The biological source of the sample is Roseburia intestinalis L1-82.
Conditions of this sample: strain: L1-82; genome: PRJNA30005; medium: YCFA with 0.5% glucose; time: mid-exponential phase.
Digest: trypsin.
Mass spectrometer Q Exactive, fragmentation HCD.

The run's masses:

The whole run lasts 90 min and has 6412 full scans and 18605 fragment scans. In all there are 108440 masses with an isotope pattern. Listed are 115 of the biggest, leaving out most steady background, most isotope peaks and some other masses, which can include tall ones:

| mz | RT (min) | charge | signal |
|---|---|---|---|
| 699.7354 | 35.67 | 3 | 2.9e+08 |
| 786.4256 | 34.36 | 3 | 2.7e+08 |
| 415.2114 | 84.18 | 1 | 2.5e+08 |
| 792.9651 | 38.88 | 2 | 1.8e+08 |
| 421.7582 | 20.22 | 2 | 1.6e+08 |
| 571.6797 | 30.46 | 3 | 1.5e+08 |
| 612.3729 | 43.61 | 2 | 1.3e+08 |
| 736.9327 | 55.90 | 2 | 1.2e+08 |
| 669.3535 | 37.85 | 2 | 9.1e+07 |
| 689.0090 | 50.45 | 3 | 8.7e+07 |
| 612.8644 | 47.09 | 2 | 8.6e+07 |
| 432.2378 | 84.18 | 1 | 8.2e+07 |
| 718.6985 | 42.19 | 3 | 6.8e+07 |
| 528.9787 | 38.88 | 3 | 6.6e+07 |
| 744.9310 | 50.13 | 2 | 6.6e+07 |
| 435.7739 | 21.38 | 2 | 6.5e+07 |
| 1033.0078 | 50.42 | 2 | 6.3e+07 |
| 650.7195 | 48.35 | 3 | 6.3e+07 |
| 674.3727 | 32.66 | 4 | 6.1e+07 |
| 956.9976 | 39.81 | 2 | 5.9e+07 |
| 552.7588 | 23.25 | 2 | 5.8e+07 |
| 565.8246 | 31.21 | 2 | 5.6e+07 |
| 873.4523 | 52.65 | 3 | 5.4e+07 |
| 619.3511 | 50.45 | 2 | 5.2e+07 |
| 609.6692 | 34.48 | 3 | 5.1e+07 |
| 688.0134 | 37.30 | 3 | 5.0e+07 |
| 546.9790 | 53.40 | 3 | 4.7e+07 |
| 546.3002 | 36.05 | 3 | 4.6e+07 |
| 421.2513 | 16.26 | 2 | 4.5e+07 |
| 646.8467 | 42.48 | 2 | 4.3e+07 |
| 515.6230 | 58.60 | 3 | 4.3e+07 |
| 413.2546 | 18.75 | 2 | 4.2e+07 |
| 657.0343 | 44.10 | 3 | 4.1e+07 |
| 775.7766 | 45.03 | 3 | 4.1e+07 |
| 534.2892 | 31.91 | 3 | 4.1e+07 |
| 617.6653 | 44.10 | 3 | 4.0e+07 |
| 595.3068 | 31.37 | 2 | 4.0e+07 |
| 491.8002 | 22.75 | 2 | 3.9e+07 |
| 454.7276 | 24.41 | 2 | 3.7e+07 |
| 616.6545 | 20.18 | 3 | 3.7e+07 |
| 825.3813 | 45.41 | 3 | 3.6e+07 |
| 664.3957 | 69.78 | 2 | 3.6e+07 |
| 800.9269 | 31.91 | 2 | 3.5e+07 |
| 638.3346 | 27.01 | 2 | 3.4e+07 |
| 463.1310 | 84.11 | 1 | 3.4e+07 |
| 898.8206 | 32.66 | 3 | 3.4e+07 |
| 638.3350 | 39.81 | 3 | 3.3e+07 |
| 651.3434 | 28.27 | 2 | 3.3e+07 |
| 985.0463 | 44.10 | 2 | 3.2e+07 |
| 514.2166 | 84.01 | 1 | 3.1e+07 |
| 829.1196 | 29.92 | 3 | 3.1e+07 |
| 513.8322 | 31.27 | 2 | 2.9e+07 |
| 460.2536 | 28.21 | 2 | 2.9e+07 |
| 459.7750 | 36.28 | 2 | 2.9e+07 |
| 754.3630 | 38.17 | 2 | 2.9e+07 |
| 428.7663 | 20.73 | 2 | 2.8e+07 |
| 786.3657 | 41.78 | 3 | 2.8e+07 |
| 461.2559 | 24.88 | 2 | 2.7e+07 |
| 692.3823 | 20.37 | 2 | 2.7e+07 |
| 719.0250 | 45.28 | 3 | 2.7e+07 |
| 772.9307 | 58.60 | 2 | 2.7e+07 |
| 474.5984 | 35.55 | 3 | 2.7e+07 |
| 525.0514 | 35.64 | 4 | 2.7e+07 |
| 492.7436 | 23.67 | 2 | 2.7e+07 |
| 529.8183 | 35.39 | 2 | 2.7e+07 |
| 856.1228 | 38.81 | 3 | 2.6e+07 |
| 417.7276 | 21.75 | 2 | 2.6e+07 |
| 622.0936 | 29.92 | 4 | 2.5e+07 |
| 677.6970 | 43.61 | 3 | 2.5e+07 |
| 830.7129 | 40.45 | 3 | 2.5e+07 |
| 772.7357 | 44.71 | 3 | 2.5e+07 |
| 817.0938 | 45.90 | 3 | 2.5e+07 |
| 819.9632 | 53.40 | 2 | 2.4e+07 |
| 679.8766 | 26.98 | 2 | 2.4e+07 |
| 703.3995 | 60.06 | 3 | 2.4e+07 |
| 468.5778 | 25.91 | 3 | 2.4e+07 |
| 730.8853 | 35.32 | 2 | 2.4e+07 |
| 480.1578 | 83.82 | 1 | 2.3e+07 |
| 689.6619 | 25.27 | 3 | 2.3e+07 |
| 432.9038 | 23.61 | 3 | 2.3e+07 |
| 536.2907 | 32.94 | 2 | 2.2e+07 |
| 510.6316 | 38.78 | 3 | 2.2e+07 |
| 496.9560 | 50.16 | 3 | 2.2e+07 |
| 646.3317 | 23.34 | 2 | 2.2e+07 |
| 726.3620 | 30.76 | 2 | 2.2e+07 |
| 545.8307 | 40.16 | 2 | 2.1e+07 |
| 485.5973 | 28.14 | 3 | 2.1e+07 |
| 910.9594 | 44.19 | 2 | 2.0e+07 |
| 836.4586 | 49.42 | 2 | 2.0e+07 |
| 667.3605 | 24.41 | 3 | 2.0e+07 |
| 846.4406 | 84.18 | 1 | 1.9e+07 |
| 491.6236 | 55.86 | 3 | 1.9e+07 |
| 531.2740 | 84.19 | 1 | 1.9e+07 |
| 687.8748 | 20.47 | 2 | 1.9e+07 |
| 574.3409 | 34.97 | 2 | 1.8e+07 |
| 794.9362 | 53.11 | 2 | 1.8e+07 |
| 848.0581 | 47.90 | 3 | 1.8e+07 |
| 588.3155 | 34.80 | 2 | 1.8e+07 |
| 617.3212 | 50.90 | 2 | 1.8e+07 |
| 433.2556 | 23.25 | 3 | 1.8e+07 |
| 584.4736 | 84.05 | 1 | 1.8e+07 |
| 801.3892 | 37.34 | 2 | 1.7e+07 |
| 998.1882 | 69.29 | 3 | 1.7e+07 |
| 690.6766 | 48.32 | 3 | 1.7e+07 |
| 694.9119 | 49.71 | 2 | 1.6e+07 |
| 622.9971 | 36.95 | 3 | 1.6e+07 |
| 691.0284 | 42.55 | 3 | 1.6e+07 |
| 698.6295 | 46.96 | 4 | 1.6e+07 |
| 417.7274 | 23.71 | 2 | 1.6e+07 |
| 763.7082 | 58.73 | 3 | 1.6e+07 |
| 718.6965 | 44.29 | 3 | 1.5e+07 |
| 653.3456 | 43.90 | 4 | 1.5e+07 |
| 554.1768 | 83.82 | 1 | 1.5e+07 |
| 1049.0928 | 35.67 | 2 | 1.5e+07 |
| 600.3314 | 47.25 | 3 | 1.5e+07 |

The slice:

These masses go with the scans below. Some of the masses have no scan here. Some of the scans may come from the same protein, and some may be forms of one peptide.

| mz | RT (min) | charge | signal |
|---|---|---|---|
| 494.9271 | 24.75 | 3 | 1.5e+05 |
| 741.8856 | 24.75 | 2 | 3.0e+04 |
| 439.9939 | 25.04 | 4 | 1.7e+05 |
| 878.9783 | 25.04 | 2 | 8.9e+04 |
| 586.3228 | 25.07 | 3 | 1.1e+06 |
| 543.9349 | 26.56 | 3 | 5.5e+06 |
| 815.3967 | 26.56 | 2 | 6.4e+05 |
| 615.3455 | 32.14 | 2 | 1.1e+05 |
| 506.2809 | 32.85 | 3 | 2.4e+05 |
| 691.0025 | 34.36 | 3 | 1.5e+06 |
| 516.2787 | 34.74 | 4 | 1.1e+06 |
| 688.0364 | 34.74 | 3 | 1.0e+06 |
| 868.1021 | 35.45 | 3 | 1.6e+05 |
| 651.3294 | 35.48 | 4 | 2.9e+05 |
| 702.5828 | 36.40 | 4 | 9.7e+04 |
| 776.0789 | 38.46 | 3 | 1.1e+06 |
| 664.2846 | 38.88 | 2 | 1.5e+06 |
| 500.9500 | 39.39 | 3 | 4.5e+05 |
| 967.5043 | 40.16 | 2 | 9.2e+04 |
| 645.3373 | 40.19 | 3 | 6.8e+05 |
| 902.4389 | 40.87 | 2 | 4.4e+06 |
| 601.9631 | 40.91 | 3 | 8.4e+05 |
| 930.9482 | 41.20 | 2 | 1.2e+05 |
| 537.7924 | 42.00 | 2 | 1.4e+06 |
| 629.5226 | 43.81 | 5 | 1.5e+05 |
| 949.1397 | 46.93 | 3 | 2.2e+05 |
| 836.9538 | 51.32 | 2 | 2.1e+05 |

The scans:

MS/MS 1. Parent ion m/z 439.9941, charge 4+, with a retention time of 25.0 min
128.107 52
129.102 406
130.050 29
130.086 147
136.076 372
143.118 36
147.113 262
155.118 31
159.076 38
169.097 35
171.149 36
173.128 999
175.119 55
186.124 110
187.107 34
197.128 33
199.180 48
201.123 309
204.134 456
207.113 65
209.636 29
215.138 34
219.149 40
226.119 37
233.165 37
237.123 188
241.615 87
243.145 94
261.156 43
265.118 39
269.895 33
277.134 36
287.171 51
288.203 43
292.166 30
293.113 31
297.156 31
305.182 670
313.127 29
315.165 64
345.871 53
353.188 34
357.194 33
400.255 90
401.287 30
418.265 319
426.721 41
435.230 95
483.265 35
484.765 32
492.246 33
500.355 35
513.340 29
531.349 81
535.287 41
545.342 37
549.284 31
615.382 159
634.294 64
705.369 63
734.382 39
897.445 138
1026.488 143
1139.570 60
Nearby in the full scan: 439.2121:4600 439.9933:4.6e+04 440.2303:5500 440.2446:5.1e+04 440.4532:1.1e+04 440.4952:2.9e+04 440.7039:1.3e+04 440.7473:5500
Proposed sequence: TVNKYKEAYELLTGK
Confidence: 0.99
Labelled peaks: y1-18 = 129.102; y1-17 = 130.086; immonium Y = 136.076; y1 = 147.113; internal-TG = 159.076; a2 = 173.128; y2-18 = 186.124; y2-17 = 187.107; internal-LT-18 = 197.128; b2 = 201.123; y2 = 204.134; y4^2 = 209.636; internal-LT = 215.138; internal-NK = 243.145; internal-YE-28 = 265.118; a3 = 287.171; internal-KY = 292.166; internal-YE = 293.113; b3-18 = 297.156; y3 = 305.182; b3 = 315.165; y4-18 = 400.255; y4 = 418.265; internal-YKEA = 492.246; y5-18 = 513.340; y5 = 531.349; b9^2 = 549.284

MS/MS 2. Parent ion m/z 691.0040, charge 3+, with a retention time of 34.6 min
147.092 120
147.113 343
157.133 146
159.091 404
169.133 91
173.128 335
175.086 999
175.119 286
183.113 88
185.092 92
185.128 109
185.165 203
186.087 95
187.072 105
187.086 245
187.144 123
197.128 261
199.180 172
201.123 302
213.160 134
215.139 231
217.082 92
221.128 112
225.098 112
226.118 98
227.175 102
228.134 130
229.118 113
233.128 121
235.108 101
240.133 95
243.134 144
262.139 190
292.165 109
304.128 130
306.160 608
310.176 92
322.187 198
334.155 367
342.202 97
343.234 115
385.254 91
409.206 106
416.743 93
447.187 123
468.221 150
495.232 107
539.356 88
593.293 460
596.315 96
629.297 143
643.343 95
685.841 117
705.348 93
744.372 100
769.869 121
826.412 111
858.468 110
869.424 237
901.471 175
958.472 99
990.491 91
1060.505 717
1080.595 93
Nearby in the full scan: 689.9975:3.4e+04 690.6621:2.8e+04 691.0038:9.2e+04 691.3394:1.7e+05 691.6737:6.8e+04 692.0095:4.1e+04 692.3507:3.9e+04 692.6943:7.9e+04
Proposed sequence: FWSLEGYKPGQGQPSFDK
Confidence: 0.90
Labelled peaks: y1 = 147.113; immonium W = 159.091; y2 = 262.139; a2 = 306.160; b2 = 334.155; y3 = 409.206; internal-PSFD = 447.187; internal-PGQGQ = 468.221; y5 = 593.293; y16^2 = 869.424; y10 = 1060.505

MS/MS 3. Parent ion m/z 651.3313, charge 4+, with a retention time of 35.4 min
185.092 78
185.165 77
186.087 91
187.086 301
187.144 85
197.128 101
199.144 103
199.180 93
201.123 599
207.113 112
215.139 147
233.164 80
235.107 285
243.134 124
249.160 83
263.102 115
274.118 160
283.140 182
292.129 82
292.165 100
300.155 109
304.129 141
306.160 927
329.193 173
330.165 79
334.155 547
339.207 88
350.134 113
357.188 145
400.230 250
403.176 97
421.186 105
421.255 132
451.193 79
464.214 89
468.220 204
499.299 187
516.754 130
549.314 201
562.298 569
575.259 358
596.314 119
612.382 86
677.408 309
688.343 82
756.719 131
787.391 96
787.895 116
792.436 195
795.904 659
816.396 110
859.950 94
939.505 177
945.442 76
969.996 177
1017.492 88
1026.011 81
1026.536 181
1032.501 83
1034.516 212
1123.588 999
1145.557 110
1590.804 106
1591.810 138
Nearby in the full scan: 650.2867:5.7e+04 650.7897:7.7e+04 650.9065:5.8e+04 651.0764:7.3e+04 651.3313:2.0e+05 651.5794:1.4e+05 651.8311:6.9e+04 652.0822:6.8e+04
Proposed sequence: FWSLEGYKPGQGQPSFDKQFVR via the M+1 peak
Confidence: 0.99
Labelled peaks: internal-PS = 185.092; internal-GQ = 186.087; internal-SL = 201.123; internal-SF-28 = 207.113; internal-LE-28 = 215.139; internal-SF = 235.107; internal-LE = 243.134; internal-FD = 263.102; internal-WS = 274.118; internal-PGQ = 283.140; internal-YK = 292.165; internal-LEG = 300.155; a2 = 306.160; internal-SLE = 330.165; b2 = 334.155; y5^2 = 339.207; internal-EGY = 350.134; b3-18 = 403.176; b3 = 421.186; y3 = 421.255; internal-PGQGQ = 468.220; y4 = 549.314; y9^2 = 562.298; y5 = 677.408; y20^3 = 756.719; y14-17^2 = 787.391; y14-17^2 M+1 = 787.895; y6 = 792.436; y14^2 = 795.904; y15^2 = 859.950; y7 = 939.505; y17^2 = 969.996; y18-17^2 = 1026.011; y8 = 1026.536; y18^2 = 1034.516; y9 = 1123.588; y14 = 1590.804; y14 M+1 = 1591.810

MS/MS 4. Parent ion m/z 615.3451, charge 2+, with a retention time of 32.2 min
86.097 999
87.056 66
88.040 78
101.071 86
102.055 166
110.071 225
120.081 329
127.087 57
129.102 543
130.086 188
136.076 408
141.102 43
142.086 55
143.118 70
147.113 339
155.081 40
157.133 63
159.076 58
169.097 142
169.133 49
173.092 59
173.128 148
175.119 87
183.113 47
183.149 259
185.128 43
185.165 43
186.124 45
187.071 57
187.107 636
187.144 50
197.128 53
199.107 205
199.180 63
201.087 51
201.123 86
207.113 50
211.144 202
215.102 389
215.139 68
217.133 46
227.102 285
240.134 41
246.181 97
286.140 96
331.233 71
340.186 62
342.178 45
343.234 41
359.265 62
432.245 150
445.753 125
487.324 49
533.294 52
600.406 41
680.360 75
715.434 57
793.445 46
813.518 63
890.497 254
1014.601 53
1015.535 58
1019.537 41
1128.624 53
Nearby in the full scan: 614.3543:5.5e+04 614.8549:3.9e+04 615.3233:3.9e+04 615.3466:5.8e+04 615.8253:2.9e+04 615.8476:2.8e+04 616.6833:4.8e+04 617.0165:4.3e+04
Proposed sequence: LPEPIFTPSTK
Confidence: 0.99
Labelled peaks: immonium L/I = 86.097; immonium E = 102.055; immonium F = 120.081; y1-18 = 129.102; y1-17 = 130.086; y1 = 147.113; a2 = 183.149; b2 = 211.144; b3 = 340.186; y4 = 432.245; y8^2 = 445.753; y5 = 533.294; y6 = 680.360; y7 = 793.445; y8 = 890.497; y9 = 1019.537
Likely interfering peptide: VDAENNLLLVK, charge 2, m/z 614.35; its peaks: b2 = 215.102; y2 = 246.181; b3 = 286.140; y3 = 359.265; y7 = 813.518; y10 = 1128.624

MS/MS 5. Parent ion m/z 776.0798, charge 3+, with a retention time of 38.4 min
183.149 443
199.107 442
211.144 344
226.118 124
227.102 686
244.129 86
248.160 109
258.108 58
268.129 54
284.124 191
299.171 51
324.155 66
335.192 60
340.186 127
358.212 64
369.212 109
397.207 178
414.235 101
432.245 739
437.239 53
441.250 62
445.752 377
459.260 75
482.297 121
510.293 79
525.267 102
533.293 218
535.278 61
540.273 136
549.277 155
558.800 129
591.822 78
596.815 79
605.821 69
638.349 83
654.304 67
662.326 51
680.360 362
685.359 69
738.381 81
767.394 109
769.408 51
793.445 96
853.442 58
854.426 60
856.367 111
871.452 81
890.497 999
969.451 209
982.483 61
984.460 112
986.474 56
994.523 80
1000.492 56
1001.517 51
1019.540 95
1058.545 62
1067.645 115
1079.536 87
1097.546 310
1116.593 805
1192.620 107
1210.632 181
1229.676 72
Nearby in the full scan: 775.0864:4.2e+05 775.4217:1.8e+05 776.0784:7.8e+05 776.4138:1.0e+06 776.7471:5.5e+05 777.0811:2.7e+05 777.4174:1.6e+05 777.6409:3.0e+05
Against scan 4, the neutral mass is about 1096.54 Da heavier. The peaks in common include that scan's b3, y4, y5, y6, y7, y8, y8^2 and y9.
Proposed sequence: LPEGLQESDKLPEPIFTPSTK
Confidence: 0.95
Labelled peaks: a2 = 183.149; internal-TP = 199.107; b2 = 211.144; internal-PE = 227.102; internal-DK = 244.129; y2 = 248.160; internal-QE = 258.108; internal-PEG = 284.124; internal-GLQ = 299.171; internal-PEP = 324.155; y3 = 335.192; b3 = 340.186; internal-PIF = 358.212; a4 = 369.212; b4 = 397.207; y4-18 = 414.235; y4 = 432.245; y8-17^2 = 437.239; y8^2 = 445.752; internal-PIFT = 459.260; a5 = 482.297; b5 = 510.293; internal-PEGLQ = 525.267; y5 = 533.293; b10-18^2 = 540.273; b10^2 = 549.277; y10^2 = 558.800; b11-18^2 = 596.815; b11^2 = 605.821; b6 = 638.349; y6 = 680.360; internal-PEPIFT = 685.359; y20^3 = 738.381; b7 = 767.394; y7 = 793.445; b8 = 854.426; y8 = 890.497; b9 = 969.451; y9 = 1019.540; y19^2 = 1058.545; b10-18 = 1079.536; b10 = 1097.546; y10 = 1116.593; b11-18 = 1192.620; b11 = 1210.632; y11 = 1229.676

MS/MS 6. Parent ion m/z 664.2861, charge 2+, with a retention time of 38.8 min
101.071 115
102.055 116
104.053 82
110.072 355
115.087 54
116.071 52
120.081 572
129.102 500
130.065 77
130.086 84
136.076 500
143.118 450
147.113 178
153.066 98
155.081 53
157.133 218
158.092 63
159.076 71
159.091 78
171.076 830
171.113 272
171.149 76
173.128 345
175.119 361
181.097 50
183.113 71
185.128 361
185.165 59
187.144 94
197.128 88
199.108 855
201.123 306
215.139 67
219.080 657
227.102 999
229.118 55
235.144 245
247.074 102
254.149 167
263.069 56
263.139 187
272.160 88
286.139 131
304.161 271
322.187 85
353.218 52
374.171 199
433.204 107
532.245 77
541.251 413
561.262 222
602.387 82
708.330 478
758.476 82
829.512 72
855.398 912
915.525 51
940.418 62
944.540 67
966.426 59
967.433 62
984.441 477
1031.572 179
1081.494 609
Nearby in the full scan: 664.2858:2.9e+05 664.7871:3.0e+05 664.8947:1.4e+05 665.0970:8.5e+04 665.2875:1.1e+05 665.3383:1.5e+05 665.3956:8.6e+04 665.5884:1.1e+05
Proposed sequence: DMPEFFQEER
Confidence: 0.99
Labelled peaks: immonium Q = 101.071; immonium E = 102.055; immonium M = 104.053; immonium F = 120.081; y1-17 = 158.092; y1 = 175.119; a2 = 219.080; b2 = 247.074; y2 = 304.161; internal-PEF = 374.171; y3 = 433.204; y8-18^2 = 532.245; y8^2 = 541.251; y4 = 561.262; y5 = 708.330; y6 = 855.398; y7-18 = 966.426; y7-18 M+1 = 967.433; y7 = 984.441; y8 = 1081.494

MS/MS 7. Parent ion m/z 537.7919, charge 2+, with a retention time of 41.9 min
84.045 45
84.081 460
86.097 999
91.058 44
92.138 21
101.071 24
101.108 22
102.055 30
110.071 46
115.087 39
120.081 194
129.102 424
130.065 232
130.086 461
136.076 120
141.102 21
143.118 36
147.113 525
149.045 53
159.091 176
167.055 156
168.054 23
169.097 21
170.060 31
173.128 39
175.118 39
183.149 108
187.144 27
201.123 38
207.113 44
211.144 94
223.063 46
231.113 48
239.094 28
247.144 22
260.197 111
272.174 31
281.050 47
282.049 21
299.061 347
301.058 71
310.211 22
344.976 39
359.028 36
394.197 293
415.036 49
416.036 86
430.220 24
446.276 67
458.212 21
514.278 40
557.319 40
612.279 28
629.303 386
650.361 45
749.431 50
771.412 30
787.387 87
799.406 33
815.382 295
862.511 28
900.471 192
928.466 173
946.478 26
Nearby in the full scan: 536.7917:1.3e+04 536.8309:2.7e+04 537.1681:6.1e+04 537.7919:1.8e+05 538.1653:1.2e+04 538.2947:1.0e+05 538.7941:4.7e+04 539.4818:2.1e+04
Proposed sequence: [Gln->pyro-Glu]-QFVRDWLK
Confidence: 0.99
Labelled peaks: a1 = 84.045; immonium K-17 = 84.081; immonium L/I = 86.097; immonium Q = 101.071; immonium K = 101.108; immonium F = 120.081; y1-18 = 129.102; y1-17 = 130.086; y1 = 147.113; immonium W = 159.091; a2 = 231.113; internal-FV = 247.144; y2 = 260.197; y3 = 446.276; internal-RDW = 458.212; b4 = 514.278; b5-17 = 612.279; b5 = 629.303; a6 = 787.387; b6 = 815.382; a7 = 900.471; b7 = 928.466

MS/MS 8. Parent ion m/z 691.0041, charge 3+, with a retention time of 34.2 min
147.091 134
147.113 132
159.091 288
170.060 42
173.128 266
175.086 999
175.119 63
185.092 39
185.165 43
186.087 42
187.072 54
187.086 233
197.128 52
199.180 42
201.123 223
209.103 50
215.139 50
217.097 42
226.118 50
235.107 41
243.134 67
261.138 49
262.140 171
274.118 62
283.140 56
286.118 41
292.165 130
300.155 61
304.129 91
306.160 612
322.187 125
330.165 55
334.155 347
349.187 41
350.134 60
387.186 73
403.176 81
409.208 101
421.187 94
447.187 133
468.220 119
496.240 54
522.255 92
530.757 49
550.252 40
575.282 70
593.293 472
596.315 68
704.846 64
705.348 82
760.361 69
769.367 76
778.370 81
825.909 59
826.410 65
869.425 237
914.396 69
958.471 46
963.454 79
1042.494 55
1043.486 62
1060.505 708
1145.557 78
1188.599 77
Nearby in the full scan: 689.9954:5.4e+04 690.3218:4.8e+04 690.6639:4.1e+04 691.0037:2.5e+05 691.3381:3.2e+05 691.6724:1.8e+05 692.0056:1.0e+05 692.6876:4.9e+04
The same precursor as scan 2 and at about the same time. Recurring here: that scan's b2, y1, y2, y3, y5, y10 and y16^2.
Proposed sequence: FWSLEGYKPGQGQPSFDK
Confidence: 0.99
Labelled peaks: y1 = 147.113; immonium W = 159.091; internal-SL-28 = 173.128; internal-PS = 185.092; internal-GQ = 186.087; internal-EG = 187.072; internal-SL = 201.123; internal-LE-28 = 215.139; internal-SF-18 = 217.097; internal-QP = 226.118; internal-SF = 235.107; internal-LE = 243.134; y2 = 262.140; internal-WS = 274.118; internal-PGQ = 283.140; internal-YK = 292.165; internal-LEG = 300.155; a2 = 306.160; internal-SLE = 330.165; b2 = 334.155; internal-GYK = 349.187; internal-EGY = 350.134; internal-SLEG = 387.186; b3-18 = 403.176; y3 = 409.208; b3 = 421.187; internal-PSFD = 447.187; internal-PGQGQ = 468.220; y4 = 496.240; y10^2 = 530.757; y5-18 = 575.282; y5 = 593.293; y13^2 = 704.846; y13^2 M+1 = 705.348; y7-18 = 760.361; y14^2 = 769.367; y7 = 778.370; y15^2 = 825.909; y15^2 M+1 = 826.410; y16^2 = 869.425; y9 = 963.454; y10-18 = 1042.494; y10-17 = 1043.486; y10 = 1060.505; y11 = 1188.599

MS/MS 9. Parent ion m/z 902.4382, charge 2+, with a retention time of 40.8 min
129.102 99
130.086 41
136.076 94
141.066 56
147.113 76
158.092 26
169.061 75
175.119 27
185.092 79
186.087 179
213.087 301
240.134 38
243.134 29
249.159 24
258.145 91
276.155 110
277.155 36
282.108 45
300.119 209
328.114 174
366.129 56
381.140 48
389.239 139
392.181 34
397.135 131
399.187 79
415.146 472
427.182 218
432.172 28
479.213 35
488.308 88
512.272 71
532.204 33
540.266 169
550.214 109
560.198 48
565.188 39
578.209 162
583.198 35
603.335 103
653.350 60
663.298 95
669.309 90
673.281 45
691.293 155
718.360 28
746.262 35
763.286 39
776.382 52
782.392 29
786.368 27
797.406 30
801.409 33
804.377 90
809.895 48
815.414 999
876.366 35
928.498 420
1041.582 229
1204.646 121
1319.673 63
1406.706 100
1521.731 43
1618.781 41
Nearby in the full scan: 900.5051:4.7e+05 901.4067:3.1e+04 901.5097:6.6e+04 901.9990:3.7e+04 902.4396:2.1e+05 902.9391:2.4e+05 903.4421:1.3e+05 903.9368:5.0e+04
Proposed sequence: ANPDSDYLLPDDVIEK
Confidence: 0.99
Labelled peaks: y1-18 = 129.102; y1-17 = 130.086; immonium Y = 136.076; y1 = 147.113; a2 = 158.092; b2-17 = 169.061; internal-PD-28 = 185.092; b2 = 186.087; internal-PD = 213.087; internal-IE = 243.134; internal-YL-28 = 249.159; y2-18 = 258.145; y2 = 276.155; internal-YL = 277.155; internal-PDS-18 = 282.108; internal-PDS = 300.119; internal-PDD = 328.114; internal-SDY = 366.129; b4-17 = 381.140; y3 = 389.239; internal-DYL = 392.181; internal-PDSD = 415.146; internal-PDDV = 427.182; internal-SDYL = 479.213; y4 = 488.308; internal-PDDVI = 540.266; internal-PDSDY = 578.209; b6-17 = 583.198; y5 = 603.335; internal-PDDVIE = 669.309; internal-PDSDYL = 691.293; y6 = 718.360; b7-17 = 746.262; b7 = 763.286; y7-18 = 797.406; y14^2 = 809.895; y7 = 815.414; b8 = 876.366; y8 = 928.498; y9 = 1041.582; y10 = 1204.646; y11 = 1319.673; y12 = 1406.706; y13 = 1521.731; y14 = 1618.781

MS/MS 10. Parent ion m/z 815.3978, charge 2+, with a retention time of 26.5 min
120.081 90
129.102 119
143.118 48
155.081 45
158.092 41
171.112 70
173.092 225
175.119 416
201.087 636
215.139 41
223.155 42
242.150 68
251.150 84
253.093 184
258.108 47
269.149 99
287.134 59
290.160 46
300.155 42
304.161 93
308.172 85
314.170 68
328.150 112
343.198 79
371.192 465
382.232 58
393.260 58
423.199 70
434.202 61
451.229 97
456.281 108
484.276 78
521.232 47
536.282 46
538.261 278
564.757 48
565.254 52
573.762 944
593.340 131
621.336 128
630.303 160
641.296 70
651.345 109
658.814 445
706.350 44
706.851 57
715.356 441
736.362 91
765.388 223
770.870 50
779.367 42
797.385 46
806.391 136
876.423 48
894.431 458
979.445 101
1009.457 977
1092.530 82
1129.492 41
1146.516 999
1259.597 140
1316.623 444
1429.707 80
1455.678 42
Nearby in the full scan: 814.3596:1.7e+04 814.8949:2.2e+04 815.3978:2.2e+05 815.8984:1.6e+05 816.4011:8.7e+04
Proposed sequence: AEIGLHDENISFER
Confidence: 0.99
Labelled peaks: immonium F = 120.081; internal-IG-28 = 143.118; y1-17 = 158.092; internal-IG = 171.112; a2 = 173.092; y1 = 175.119; b2 = 201.087; internal-LH-28 = 223.155; internal-LH = 251.150; internal-HD = 253.093; y2-17 = 287.134; internal-EIG = 300.155; y2 = 304.161; internal-GLH = 308.172; b3 = 314.170; a4 = 343.198; b4 = 371.192; internal-GLHD = 423.199; y3-17 = 434.202; y3 = 451.229; a5 = 456.281; b5 = 484.276; y4-17 = 521.232; y4 = 538.261; y9-18^2 = 564.757; y9-17^2 = 565.254; y9^2 = 573.762; a6 = 593.340; b6 = 621.336; y10^2 = 630.303; y5 = 651.345; y11^2 = 658.814; y12-18^2 = 706.350; y12-18^2 M+1 = 706.851; y12^2 = 715.356; b7 = 736.362; y6 = 765.388; y13-18^2 = 770.870; p-18^2 = 806.391; y7-18 = 876.423; y7 = 894.431; b9 = 979.445; y8 = 1009.457; b10 = 1092.530; y9-17 = 1129.492; y9 = 1146.516; y10 = 1259.597; y11 = 1316.623; y12 = 1429.707; b13 = 1455.678

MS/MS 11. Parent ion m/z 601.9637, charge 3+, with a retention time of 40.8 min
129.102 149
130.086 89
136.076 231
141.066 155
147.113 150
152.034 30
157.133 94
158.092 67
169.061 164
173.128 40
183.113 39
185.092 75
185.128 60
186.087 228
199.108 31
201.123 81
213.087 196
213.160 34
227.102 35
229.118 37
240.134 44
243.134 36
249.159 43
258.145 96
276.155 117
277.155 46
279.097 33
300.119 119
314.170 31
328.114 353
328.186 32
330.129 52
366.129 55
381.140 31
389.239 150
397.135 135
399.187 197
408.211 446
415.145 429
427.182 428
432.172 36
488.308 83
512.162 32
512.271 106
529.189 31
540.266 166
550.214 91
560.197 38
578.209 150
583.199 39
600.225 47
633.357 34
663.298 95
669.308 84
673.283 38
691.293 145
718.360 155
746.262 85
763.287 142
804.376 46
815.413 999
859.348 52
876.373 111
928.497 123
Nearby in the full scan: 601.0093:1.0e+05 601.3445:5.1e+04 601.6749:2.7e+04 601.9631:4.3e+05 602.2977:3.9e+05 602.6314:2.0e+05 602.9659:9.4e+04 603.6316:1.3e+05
Same neutral mass as scan 9, at another charge and at about the same time. Shared peaks include scan 9's b8, y1, y2, y3, y4, y6, y7 and y8.
Proposed sequence: ANPDSDYLLPDDVIEK
Confidence: 0.99
Labelled peaks: y1-18 = 129.102; y1-17 = 130.086; immonium Y = 136.076; y1 = 147.113; a2 = 158.092; b2-17 = 169.061; internal-PD-28 = 185.092; b2 = 186.087; internal-PD = 213.087; internal-VI = 213.160; internal-IE = 243.134; internal-YL-28 = 249.159; y2-18 = 258.145; y2 = 276.155; internal-YL = 277.155; internal-DY = 279.097; internal-PDS = 300.119; internal-PDD = 328.114; internal-DVI = 328.186; internal-DDV = 330.129; internal-SDY = 366.129; b4-17 = 381.140; y3 = 389.239; y7^2 = 408.211; internal-PDSD = 415.145; internal-PDDV = 427.182; y4 = 488.308; y14^3 = 540.266; internal-PDSDY = 578.209; b6-17 = 583.199; b6 = 600.225; internal-PDDVIE = 669.308; internal-PDSDYL = 691.293; y6 = 718.360; b7-17 = 746.262; b7 = 763.287; y7 = 815.413; b8-17 = 859.348; b8 = 876.373; y8 = 928.497

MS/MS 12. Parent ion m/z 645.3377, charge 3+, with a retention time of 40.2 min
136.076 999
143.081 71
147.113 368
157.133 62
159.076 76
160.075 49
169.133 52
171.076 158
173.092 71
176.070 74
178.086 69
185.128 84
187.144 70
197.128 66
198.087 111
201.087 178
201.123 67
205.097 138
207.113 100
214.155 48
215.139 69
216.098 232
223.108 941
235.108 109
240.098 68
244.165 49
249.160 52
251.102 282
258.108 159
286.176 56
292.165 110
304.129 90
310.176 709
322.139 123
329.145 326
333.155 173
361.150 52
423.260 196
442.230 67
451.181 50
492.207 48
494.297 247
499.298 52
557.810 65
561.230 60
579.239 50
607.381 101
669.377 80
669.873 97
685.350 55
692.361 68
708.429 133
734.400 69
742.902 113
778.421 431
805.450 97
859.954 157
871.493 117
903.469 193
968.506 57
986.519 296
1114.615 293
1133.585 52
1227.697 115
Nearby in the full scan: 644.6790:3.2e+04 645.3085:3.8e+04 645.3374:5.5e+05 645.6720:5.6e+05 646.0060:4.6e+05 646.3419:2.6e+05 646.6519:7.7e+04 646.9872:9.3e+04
Proposed sequence: GASYAEQIKDYTIALYK
Confidence: 0.99
Labelled peaks: immonium Y = 136.076; y1 = 147.113; internal-IA-28 = 157.133; internal-AS = 159.076; internal-AE-28 = 173.092; internal-IA = 185.128; internal-TI-28 = 187.144; internal-TI-18 = 197.128; b3-18 = 198.087; internal-AE = 201.087; internal-YA-28 = 207.113; internal-TI = 215.139; b3 = 216.098; internal-SY-28 = 223.108; internal-YA = 235.108; internal-EQ-18 = 240.098; internal-SY = 251.102; internal-EQ = 258.108; internal-TIA = 286.176; y2-18 = 292.165; internal-ASY-18 = 304.129; y2 = 310.176; internal-ASY = 322.139; internal-AEQ = 329.145; b4-18 = 361.150; y3 = 423.260; internal-AEQI = 442.230; internal-SYAE = 451.181; internal-YAEQ = 492.207; y4 = 494.297; y9^2 = 557.810; b6-18 = 561.230; b6 = 579.239; y5 = 607.381; y11-18^2 = 669.377; y11-17^2 = 669.873; y6 = 708.429; y12^2 = 742.902; y13^2 = 778.421; y14^2 = 859.954; y7 = 871.493; y15^2 = 903.469; y8-18 = 968.506; y8 = 986.519; y9 = 1114.615; y10 = 1227.697

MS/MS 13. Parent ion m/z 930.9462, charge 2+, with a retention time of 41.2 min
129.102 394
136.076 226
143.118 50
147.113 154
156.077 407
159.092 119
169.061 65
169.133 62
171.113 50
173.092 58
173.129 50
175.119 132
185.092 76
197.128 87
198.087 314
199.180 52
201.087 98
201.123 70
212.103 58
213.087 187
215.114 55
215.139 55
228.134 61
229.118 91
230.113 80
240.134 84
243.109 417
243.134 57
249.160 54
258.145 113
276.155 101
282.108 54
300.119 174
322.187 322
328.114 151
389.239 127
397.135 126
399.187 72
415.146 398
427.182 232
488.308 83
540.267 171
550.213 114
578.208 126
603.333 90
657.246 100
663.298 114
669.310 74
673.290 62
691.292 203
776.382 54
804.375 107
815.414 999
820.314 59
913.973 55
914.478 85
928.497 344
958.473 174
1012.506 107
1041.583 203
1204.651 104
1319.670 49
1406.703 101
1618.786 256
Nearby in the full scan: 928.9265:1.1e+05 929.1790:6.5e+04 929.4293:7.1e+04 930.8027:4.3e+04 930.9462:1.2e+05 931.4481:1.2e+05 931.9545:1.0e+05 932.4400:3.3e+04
Against scan 11, this peptide measures about 57.01 Da heavier. The peaks in common include that scan's y1, y2, y3, y4, y7 and y8. Shifted by that mass: that scan's b6 to 657.246, b7 to 820.314.
Proposed sequence: [Carbamidomethyl]-ANPDSDYLLPDDVIEK
Confidence: 0.70
Labelled peaks: y1-18 = 129.102; immonium Y = 136.076; y1 = 147.113; a2 = 215.114; b2 = 243.109; y2-18 = 258.145; y2 = 276.155; internal-PDS-18 = 282.108; internal-PDS = 300.119; internal-PDD = 328.114; y3 = 389.239; internal-PDSD = 415.146; internal-PDDV = 427.182; y4 = 488.308; internal-PDDVI = 540.267; internal-PDSDY = 578.208; y5 = 603.333; b6 = 657.246; internal-PDDVIE = 669.310; internal-PDSDYL = 691.292; y7 = 815.414; b7 = 820.314; y8 = 928.497; y9 = 1041.583; y10 = 1204.651; y11 = 1319.670; y12 = 1406.703; y14 = 1618.786

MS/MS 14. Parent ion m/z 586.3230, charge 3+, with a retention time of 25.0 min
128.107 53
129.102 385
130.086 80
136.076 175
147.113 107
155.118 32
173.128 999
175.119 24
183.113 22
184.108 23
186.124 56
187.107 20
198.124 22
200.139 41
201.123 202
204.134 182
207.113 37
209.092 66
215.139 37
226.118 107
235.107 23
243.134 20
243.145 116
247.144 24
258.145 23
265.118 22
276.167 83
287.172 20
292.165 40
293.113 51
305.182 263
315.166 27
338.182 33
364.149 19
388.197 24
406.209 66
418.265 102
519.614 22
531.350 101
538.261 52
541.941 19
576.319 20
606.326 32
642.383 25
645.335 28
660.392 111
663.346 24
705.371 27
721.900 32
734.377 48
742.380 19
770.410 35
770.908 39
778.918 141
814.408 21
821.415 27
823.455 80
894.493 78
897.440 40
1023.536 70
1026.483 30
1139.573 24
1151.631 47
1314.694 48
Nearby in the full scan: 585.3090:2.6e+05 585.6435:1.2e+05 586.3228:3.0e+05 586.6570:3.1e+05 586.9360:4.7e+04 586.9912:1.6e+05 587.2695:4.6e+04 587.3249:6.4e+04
The same neutral mass as scan 1, at another charge and at about the same time. The peaks in common include scan 1's b2, b3, y1, y2, y3, y4 and y5.
Proposed sequence: TVNKYKEAYELLTGK
Confidence: 0.99
Labelled peaks: y1-18 = 129.102; y1-17 = 130.086; immonium Y = 136.076; y1 = 147.113; a2 = 173.128; b2-18 = 183.113; y2-18 = 186.124; y2-17 = 187.107; b2 = 201.123; y2 = 204.134; internal-AY-28 = 207.113; internal-LT = 215.139; internal-AY = 235.107; internal-EL = 243.134; internal-NK = 243.145; internal-KE = 258.145; internal-YE-28 = 265.118; a3 = 287.172; internal-KY = 292.165; internal-YE = 293.113; y3 = 305.182; b3 = 315.166; internal-EAY = 364.149; internal-NKY = 406.209; y4 = 418.265; y13^3 = 519.614; y5 = 531.350; y10^2 = 576.319; b5 = 606.326; y6-18 = 642.383; y6 = 660.392; y12^2 = 721.900; y13-17^2 = 770.410; y13-17^2 M+1 = 770.908; y13^2 = 778.918; y7 = 823.455; y8 = 894.493; y9 = 1023.536; y10 = 1151.631; y11 = 1314.694

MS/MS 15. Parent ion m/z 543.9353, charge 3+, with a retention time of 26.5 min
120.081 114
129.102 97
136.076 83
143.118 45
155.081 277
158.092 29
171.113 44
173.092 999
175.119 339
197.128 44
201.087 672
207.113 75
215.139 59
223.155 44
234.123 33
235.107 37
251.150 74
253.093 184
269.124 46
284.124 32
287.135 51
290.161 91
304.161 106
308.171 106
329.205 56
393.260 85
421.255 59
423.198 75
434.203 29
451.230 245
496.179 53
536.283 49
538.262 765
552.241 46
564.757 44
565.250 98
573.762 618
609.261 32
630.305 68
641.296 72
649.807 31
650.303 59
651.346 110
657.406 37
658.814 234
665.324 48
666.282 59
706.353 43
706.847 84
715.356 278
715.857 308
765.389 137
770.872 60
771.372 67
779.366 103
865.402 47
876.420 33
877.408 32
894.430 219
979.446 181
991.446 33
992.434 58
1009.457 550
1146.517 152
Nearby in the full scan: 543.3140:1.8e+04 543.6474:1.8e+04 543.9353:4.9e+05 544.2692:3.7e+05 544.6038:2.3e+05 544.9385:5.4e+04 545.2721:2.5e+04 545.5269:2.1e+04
The same neutral mass as scan 10, in a different charge state and at about the same time. Shared peaks include scan 10's y6, y7, y8, y9, y9^2, y10^2, y11^2 and y12^2.
Proposed sequence: AEIGLHDENISFER
Confidence: 0.99
Labelled peaks: immonium F = 120.081; internal-IG-28 = 143.118; y1-17 = 158.092; internal-IG = 171.113; a2 = 173.092; y1 = 175.119; b2 = 201.087; internal-SF-28 = 207.113; internal-LH-28 = 223.155; internal-SF = 235.107; internal-LH = 251.150; internal-HD = 253.093; y2-17 = 287.135; y2 = 304.161; internal-GLH = 308.171; internal-IGLH = 421.255; internal-GLHD = 423.198; y3-17 = 434.203; y3 = 451.230; internal-HDEN = 496.179; y4 = 538.262; y9-18^2 = 564.757; y9-17^2 = 565.250; y9^2 = 573.762; y10^2 = 630.305; y11-18^2 = 649.807; y11-17^2 = 650.303; y5 = 651.346; y11^2 = 658.814; y12-18^2 = 706.353; y12-17^2 = 706.847; y12^2 = 715.356; y12^2 M+1 = 715.857; y6 = 765.389; y13-18^2 = 770.872; y13-18^2 M+1 = 771.372; b8 = 865.402; y7-18 = 876.420; y7-17 = 877.408; y7 = 894.430; b9 = 979.446; y8-18 = 991.446; y8-17 = 992.434; y8 = 1009.457; y9 = 1146.517

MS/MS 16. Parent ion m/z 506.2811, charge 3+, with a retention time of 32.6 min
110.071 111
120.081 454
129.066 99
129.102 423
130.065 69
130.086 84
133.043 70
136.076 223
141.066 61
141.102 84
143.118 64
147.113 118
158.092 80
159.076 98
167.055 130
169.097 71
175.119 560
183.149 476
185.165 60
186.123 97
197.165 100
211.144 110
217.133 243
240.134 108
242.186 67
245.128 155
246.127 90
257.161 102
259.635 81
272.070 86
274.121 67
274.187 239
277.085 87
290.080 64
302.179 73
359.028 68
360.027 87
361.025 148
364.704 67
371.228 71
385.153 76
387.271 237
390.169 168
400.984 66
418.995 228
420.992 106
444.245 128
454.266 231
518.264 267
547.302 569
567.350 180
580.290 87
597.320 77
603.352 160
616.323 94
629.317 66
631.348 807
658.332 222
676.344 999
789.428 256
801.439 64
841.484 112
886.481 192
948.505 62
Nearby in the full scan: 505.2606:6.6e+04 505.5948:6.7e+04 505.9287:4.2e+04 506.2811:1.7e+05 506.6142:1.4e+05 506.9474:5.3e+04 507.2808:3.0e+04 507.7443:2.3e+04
Proposed sequence: KLEM[Oxidation]LPIEC[Carbamidomethyl]IVR
Confidence: 0.99
Labelled peaks: immonium C(cam) = 133.043; y1-17 = 158.092; y1 = 175.119; internal-LP-28 = 183.149; internal-LP = 211.144; b2 = 242.186; internal-C[Carbamidomethyl]I-28 = 246.127; y2-17 = 257.161; b4^2 = 259.635; internal-EC[Carbamidomethyl]-18 = 272.070; internal-C[Carbamidomethyl]I = 274.121; y2 = 274.187; internal-EM[Oxidation] = 277.085; internal-EC[Carbamidomethyl] = 290.080; b6^2 = 364.704; b3 = 371.228; y3 = 387.271; internal-LEM[Oxidation] = 390.169; b4-64 = 454.266; b4 = 518.264; y4 = 547.302; b5-64 = 567.350; a5 = 603.352; y10-18^2 = 629.317; b5 = 631.348; y5-18 = 658.332; y5 = 676.344; y6 = 789.428; b7 = 841.484; y7 = 886.481

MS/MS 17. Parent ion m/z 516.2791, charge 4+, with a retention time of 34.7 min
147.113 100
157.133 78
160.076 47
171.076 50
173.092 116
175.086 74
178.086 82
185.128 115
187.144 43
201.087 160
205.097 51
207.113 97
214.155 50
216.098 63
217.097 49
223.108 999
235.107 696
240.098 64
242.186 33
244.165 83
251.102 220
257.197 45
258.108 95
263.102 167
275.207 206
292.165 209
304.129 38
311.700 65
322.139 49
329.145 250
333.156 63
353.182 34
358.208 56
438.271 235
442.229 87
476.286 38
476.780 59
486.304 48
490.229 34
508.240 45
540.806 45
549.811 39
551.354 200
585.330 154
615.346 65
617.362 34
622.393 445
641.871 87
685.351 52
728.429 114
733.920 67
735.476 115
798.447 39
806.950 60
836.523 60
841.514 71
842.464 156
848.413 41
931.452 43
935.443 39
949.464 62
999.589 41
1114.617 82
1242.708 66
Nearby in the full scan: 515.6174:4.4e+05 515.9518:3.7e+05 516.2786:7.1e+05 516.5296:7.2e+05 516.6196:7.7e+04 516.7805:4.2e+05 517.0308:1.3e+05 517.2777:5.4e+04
Against scan 12, this peptide measures about 128.10 Da heavier. The peaks in common include scan 12's b3 and y1. Shifted by that mass: that scan's y2 to 438.271 (y3 here), y3 to 551.354 (y4 here), y4 to 622.393 (y5 here), y5 to 735.476 (y6 here), y6 to 836.523 (y7 here).
Proposed sequence: GASYAEQIKDYTIALYKK
Confidence: 0.99
Labelled peaks: y1 = 147.113; b3 = 216.098; y2-18 = 257.197; y2 = 275.207; internal-ASY-18 = 304.129; y5^2 = 311.700; internal-ASY = 322.139; internal-AEQ = 329.145; y3 = 438.271; internal-AEQI = 442.229; internal-ALYK = 476.286; internal-KDYT = 508.240; y4 = 551.354; y5 = 622.393; y12-17^2 = 733.920; y6 = 735.476; y13^2 = 806.950; y7 = 836.523; y14^2 = 842.464; b9-17 = 931.452; y8 = 999.589; y9 = 1114.617; y10 = 1242.708

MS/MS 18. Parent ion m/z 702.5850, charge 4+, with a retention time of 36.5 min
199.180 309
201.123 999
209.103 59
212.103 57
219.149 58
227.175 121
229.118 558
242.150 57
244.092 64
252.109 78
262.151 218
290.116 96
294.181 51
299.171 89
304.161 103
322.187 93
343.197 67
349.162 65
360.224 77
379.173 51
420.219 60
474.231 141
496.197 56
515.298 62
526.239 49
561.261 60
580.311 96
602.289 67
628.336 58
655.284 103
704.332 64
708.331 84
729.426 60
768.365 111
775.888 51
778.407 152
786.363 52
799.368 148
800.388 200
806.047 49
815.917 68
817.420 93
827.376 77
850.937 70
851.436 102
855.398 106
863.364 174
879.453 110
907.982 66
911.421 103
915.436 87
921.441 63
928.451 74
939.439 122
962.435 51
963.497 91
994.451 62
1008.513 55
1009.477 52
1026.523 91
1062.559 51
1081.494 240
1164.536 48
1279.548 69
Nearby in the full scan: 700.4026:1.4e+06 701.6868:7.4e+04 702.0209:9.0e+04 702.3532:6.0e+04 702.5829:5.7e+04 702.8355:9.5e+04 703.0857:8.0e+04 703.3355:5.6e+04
Compared with scan 6, this peptide measures about 1479.75 Da heavier. The peaks in common include that scan's y2, y4, y5, y6 and y8.
Proposed sequence: DIVPNHM[Oxidation]ISVDVKDM[Oxidation]PEFFQEER
Confidence: 0.90
Labelled peaks: a2 = 201.123; b2 = 229.118; y2 = 304.161; internal-DVK = 343.197; internal-PNH = 349.162; internal-PNHM[Oxidation] = 496.197; y4 = 561.261; y5 = 708.331; y20^3 = 827.376; y6 = 855.398; y8 = 1081.494; y9-64 = 1164.536
Likely interfering peptide: ILPSGHFEIFVGGM[Oxidation]QPDSR, charge 3, m/z 701.68; its peaks: b2 = 227.175; y2 = 262.151; y4 = 474.231; y5 = 602.289; y8 = 863.364; y9 = 962.435

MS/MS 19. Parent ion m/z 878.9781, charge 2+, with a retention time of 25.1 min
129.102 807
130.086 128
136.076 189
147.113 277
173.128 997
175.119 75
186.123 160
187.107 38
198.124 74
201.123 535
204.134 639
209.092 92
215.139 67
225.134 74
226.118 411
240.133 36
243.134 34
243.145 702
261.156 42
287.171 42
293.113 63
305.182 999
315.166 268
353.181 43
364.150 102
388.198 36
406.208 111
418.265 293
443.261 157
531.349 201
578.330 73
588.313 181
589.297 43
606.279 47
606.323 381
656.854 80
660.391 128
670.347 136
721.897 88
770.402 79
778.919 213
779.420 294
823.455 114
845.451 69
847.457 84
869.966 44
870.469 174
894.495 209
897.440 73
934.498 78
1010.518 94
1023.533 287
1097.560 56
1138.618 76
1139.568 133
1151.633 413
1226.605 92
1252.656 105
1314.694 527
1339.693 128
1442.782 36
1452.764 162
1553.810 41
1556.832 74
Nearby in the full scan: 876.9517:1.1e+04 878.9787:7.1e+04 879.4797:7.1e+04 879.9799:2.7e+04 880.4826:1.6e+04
The same neutral mass as scan 14, at another charge and at about the same time. Recurring here: that scan's y6, y7, y8, y9, y10, y11, y12^2 and y13^2.
Proposed sequence: TVNKYKEAYELLTGK
Confidence: 0.99
Labelled peaks: y1-18 = 129.102; y1-17 = 130.086; immonium Y = 136.076; y1 = 147.113; a2 = 173.128; y2-18 = 186.123; y2-17 = 187.107; b2 = 201.123; y2 = 204.134; internal-LT = 215.139; internal-EL = 243.134; internal-NK = 243.145; a3 = 287.171; internal-YE = 293.113; y3 = 305.182; b3 = 315.166; internal-EAY = 364.150; internal-NKY = 406.208; y4 = 418.265; b4 = 443.261; y5 = 531.349; a5 = 578.330; b5-18 = 588.313; b5-17 = 589.297; b5 = 606.323; y6 = 660.391; b11^2 = 670.347; y12^2 = 721.897; y13-17^2 = 770.402; y13^2 = 778.919; y13^2 M+1 = 779.420; y7 = 823.455; b7-18 = 845.451; p-18^2 = 869.966; p-17^2 = 870.469; y8 = 894.495; b8 = 934.498; y9 = 1023.533; b9 = 1097.560; y10 = 1151.633; b10 = 1226.605; y11 = 1314.694; b11 = 1339.693; y12 = 1442.782; b12 = 1452.764; b13 = 1553.810; y13 = 1556.832

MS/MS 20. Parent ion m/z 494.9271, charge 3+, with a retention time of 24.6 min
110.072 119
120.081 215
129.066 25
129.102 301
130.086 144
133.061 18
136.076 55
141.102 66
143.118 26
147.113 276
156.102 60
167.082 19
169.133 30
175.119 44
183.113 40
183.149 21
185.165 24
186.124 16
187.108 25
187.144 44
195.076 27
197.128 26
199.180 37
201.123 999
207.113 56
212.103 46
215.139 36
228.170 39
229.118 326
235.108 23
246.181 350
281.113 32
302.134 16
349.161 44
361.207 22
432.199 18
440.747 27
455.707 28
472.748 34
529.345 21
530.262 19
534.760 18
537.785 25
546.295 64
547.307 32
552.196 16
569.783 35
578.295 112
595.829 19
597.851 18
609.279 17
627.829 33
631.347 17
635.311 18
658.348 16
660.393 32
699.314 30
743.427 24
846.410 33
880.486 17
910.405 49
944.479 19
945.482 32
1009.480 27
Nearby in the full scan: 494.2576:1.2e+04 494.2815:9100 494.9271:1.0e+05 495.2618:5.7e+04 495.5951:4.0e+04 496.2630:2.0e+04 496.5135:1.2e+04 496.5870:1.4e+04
Proposed sequence: DIVPNHM[Oxidation]ISVDVK
Confidence: 0.99
Labelled peaks: immonium H = 110.072; y1-18 = 129.102; y1-17 = 130.086; y1 = 147.113; internal-VP-28 = 169.133; internal-SV = 187.108; internal-VP = 197.128; a2 = 201.123; internal-PN = 212.103; y2-18 = 228.170; b2 = 229.118; y2 = 246.181; internal-SVD = 302.134; internal-PNH = 349.161; y3 = 361.207; y8-64^2 = 440.747; y8^2 = 472.748; y10-64^2 = 546.295; y5 = 547.307; y10-17^2 = 569.783; y10^2 = 578.295; y11-64^2 = 595.829; internal-PNHM[Oxidation]I = 609.279; y11^2 = 627.829; y6 = 660.393; y7-64 = 743.427; y8-64 = 880.486; y8 = 944.479

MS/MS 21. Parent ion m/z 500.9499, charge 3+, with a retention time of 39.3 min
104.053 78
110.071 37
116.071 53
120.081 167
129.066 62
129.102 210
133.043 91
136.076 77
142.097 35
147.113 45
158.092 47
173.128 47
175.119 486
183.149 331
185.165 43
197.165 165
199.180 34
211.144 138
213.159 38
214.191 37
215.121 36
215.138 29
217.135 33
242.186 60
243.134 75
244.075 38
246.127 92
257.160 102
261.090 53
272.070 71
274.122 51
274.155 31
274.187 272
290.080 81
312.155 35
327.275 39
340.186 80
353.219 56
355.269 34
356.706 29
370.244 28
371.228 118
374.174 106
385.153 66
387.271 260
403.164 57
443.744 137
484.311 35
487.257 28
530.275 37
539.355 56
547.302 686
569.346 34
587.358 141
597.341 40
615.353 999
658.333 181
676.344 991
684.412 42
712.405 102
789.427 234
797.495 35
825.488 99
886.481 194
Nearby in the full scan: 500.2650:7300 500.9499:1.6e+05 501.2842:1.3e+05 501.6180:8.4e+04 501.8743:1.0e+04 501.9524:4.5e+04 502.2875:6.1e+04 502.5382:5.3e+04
Against scan 16, the neutral mass is about 15.99 Da lighter. Recurring here: that scan's b3, y1, y2, y3, y4, y5, y6 and y7. Moved by the same mass, divided by the ion's charge: scan 16's b5 to 615.353, b6^2 to 356.706, b7 to 825.488.
Proposed sequence: KLEMLPIEC[Carbamidomethyl]IVR
Confidence: 0.99
Labelled peaks: immonium M = 104.053; immonium C(cam) = 133.043; y1-17 = 158.092; y1 = 175.119; internal-LP-28 = 183.149; internal-IV-28 = 185.165; internal-LP = 211.144; internal-IV = 213.159; a2 = 214.191; internal-LE-28 = 215.138; b2 = 242.186; internal-LE = 243.134; internal-C[Carbamidomethyl]I-28 = 246.127; y2-17 = 257.160; internal-EM = 261.090; internal-EC[Carbamidomethyl]-18 = 272.070; internal-C[Carbamidomethyl]I = 274.122; y4^2 = 274.155; y2 = 274.187; internal-EC[Carbamidomethyl] = 290.080; internal-PIE = 340.186; b3-18 = 353.219; b6^2 = 356.706; y3-17 = 370.244; b3 = 371.228; internal-LEM = 374.174; internal-IEC[Carbamidomethyl]-18 = 385.153; y3 = 387.271; internal-IEC[Carbamidomethyl] = 403.164; y7^2 = 443.744; internal-LEML = 487.257; y4-17 = 530.275; y4 = 547.302; a5 = 587.358; b5-18 = 597.341; b5 = 615.353; y5-18 = 658.333; y5 = 676.344; a6 = 684.412; b6 = 712.405; y6 = 789.427; a7 = 797.495; b7 = 825.488; y7 = 886.481

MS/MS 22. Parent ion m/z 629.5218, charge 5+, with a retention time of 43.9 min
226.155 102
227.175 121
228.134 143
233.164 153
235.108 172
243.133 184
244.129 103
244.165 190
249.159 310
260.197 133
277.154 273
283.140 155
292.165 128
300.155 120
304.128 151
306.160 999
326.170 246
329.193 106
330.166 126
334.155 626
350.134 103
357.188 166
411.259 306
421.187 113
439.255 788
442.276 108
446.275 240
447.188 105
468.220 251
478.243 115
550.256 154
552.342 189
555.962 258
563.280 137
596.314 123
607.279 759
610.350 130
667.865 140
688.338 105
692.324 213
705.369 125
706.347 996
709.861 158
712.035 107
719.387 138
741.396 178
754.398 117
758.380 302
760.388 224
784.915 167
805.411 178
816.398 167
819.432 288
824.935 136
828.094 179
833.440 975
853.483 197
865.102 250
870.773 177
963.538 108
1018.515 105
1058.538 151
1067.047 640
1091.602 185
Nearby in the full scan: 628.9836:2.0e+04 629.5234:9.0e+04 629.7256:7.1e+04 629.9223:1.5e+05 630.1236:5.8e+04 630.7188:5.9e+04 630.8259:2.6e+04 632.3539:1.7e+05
Against scan 8, the neutral mass is about 1072.58 Da heavier. Shared peaks include scan 8's b2 and b3. Moved by the same mass, divided by the ion's charge: scan 8's y10^2 to 1067.047 (y18^2 here).
Proposed sequence: FWSLEGYKPGQGQPSFDKQFVRDWLK
Confidence: 0.99
Labelled peaks: y2 = 260.197; internal-PGQ = 283.140; internal-LEG = 300.155; a2 = 306.160; internal-SLE = 330.166; b2 = 334.155; internal-EGY = 350.134; b3 = 421.187; y3 = 446.275; internal-PSFD = 447.188; internal-PGQGQ = 468.220; y13^3 = 555.962; y9^2 = 610.350; y10^2 = 667.865; y11^2 = 741.396; y19^3 = 754.398; y12^2 = 784.915; y13-17^2 = 824.935; y13^2 = 833.440; y22^3 = 870.773; y7 = 963.538; y17^2 = 1018.515; y18-17^2 = 1058.538; y18^2 = 1067.047; y8 = 1091.602

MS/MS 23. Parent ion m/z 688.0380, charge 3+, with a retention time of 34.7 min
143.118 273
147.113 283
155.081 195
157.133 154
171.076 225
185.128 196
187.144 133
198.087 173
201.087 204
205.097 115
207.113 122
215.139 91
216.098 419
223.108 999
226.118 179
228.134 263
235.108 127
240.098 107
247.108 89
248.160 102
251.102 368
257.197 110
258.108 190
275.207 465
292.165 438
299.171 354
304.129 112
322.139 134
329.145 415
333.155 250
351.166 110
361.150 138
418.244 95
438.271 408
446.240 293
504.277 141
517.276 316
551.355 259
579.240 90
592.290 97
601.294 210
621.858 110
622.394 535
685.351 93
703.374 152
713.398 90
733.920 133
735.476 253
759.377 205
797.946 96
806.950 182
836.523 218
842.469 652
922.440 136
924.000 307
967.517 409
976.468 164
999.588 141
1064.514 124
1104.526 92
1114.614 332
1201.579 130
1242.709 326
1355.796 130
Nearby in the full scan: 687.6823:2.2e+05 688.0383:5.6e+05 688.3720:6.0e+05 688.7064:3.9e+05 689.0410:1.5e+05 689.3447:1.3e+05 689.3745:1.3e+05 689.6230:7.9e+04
Same neutral mass as scan 17, in a different charge state and at about the same time. The peaks in common include that scan's y5, y6, y7, y8, y9, y10, y13^2 and y14^2.
Proposed sequence: GASYAEQIKDYTIALYKK
Confidence: 0.99
Labelled peaks: y1 = 147.113; internal-IA-28 = 157.133; internal-IA = 185.128; internal-TI-28 = 187.144; b3-18 = 198.087; internal-AE = 201.087; internal-YA-28 = 207.113; internal-TI = 215.139; b3 = 216.098; internal-SY-28 = 223.108; internal-YA = 235.108; internal-EQ-18 = 240.098; internal-SY = 251.102; y2-18 = 257.197; internal-EQ = 258.108; y2 = 275.207; internal-YK = 292.165; internal-ASY-18 = 304.129; internal-ASY = 322.139; internal-AEQ = 329.145; b4-18 = 361.150; y3 = 438.271; y4 = 551.355; b6 = 579.240; y10^2 = 621.858; y5 = 622.394; y12-17^2 = 733.920; y6 = 735.476; y13-18^2 = 797.946; y13^2 = 806.950; y7 = 836.523; y14^2 = 842.469; y15^2 = 924.000; y16^2 = 967.517; y8 = 999.588; y9 = 1114.614; y10 = 1242.709; y11 = 1355.796

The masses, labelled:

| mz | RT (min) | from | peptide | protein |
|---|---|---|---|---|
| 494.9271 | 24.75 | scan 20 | DIVPNHM[Oxidation]ISVDVK | purC |
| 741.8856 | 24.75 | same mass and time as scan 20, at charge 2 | DIVPNHM[Oxidation]ISVDVK | purC |
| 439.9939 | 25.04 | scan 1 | TVNKYKEAYELLTGK | purC |
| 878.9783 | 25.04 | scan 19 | TVNKYKEAYELLTGK | purC |
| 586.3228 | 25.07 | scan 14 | TVNKYKEAYELLTGK | purC |
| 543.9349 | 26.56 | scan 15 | AEIGLHDENISFER | purC |
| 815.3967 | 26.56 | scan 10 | AEIGLHDENISFER | purC |
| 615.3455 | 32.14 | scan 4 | LPEPIFTPSTK | purC |
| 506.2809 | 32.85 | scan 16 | KLEM[Oxidation]LPIEC[Carbamidomethyl]IVR | purC |
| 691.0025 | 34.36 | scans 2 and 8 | FWSLEGYKPGQGQPSFDK | purC |
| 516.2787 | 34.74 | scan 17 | GASYAEQIKDYTIALYKK | purC |
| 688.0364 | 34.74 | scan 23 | GASYAEQIKDYTIALYKK | purC |
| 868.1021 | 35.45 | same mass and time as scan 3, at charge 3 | FWSLEGYKPGQGQPSFDKQFVR via the M+1 peak | purC |
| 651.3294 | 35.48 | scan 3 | FWSLEGYKPGQGQPSFDKQFVR via the M+1 peak | purC |
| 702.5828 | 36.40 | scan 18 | DIVPNHM[Oxidation]ISVDVKDM[Oxidation]PEFFQEER | purC |
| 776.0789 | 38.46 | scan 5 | LPEGLQESDKLPEPIFTPSTK | purC |
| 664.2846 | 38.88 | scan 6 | DMPEFFQEER | purC |
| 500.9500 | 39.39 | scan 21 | KLEMLPIEC[Carbamidomethyl]IVR | purC |
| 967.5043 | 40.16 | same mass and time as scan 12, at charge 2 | GASYAEQIKDYTIALYK | purC |
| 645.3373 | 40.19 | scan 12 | GASYAEQIKDYTIALYK | purC |
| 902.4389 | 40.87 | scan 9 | ANPDSDYLLPDDVIEK | purC |
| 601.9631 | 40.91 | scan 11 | ANPDSDYLLPDDVIEK | purC |
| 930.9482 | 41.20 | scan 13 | [Carbamidomethyl]-ANPDSDYLLPDDVIEK (uncertain) | purC, if the peptide is right |
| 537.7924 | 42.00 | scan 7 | [Gln->pyro-Glu]-QFVRDWLK | purC |
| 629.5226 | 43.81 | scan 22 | FWSLEGYKPGQGQPSFDKQFVRDWLK | purC |
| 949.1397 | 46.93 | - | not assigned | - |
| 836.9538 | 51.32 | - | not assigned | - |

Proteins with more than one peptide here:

- Scans 1, 2, 3, 4, 5, 6, 7, 8, 9, 10, 11, 12, 14, 15, 16, 17, 18, 19, 20, 21, 22 and 23: 15 peptides of Phosphoribosylaminoimidazole-succinocarboxamide synthase (purC, C7GDM8). These scans cover residues 75-97, 107-118, 140-174, 187-204 and 245-301 of its 304 residues. Scan 13 may belong here too.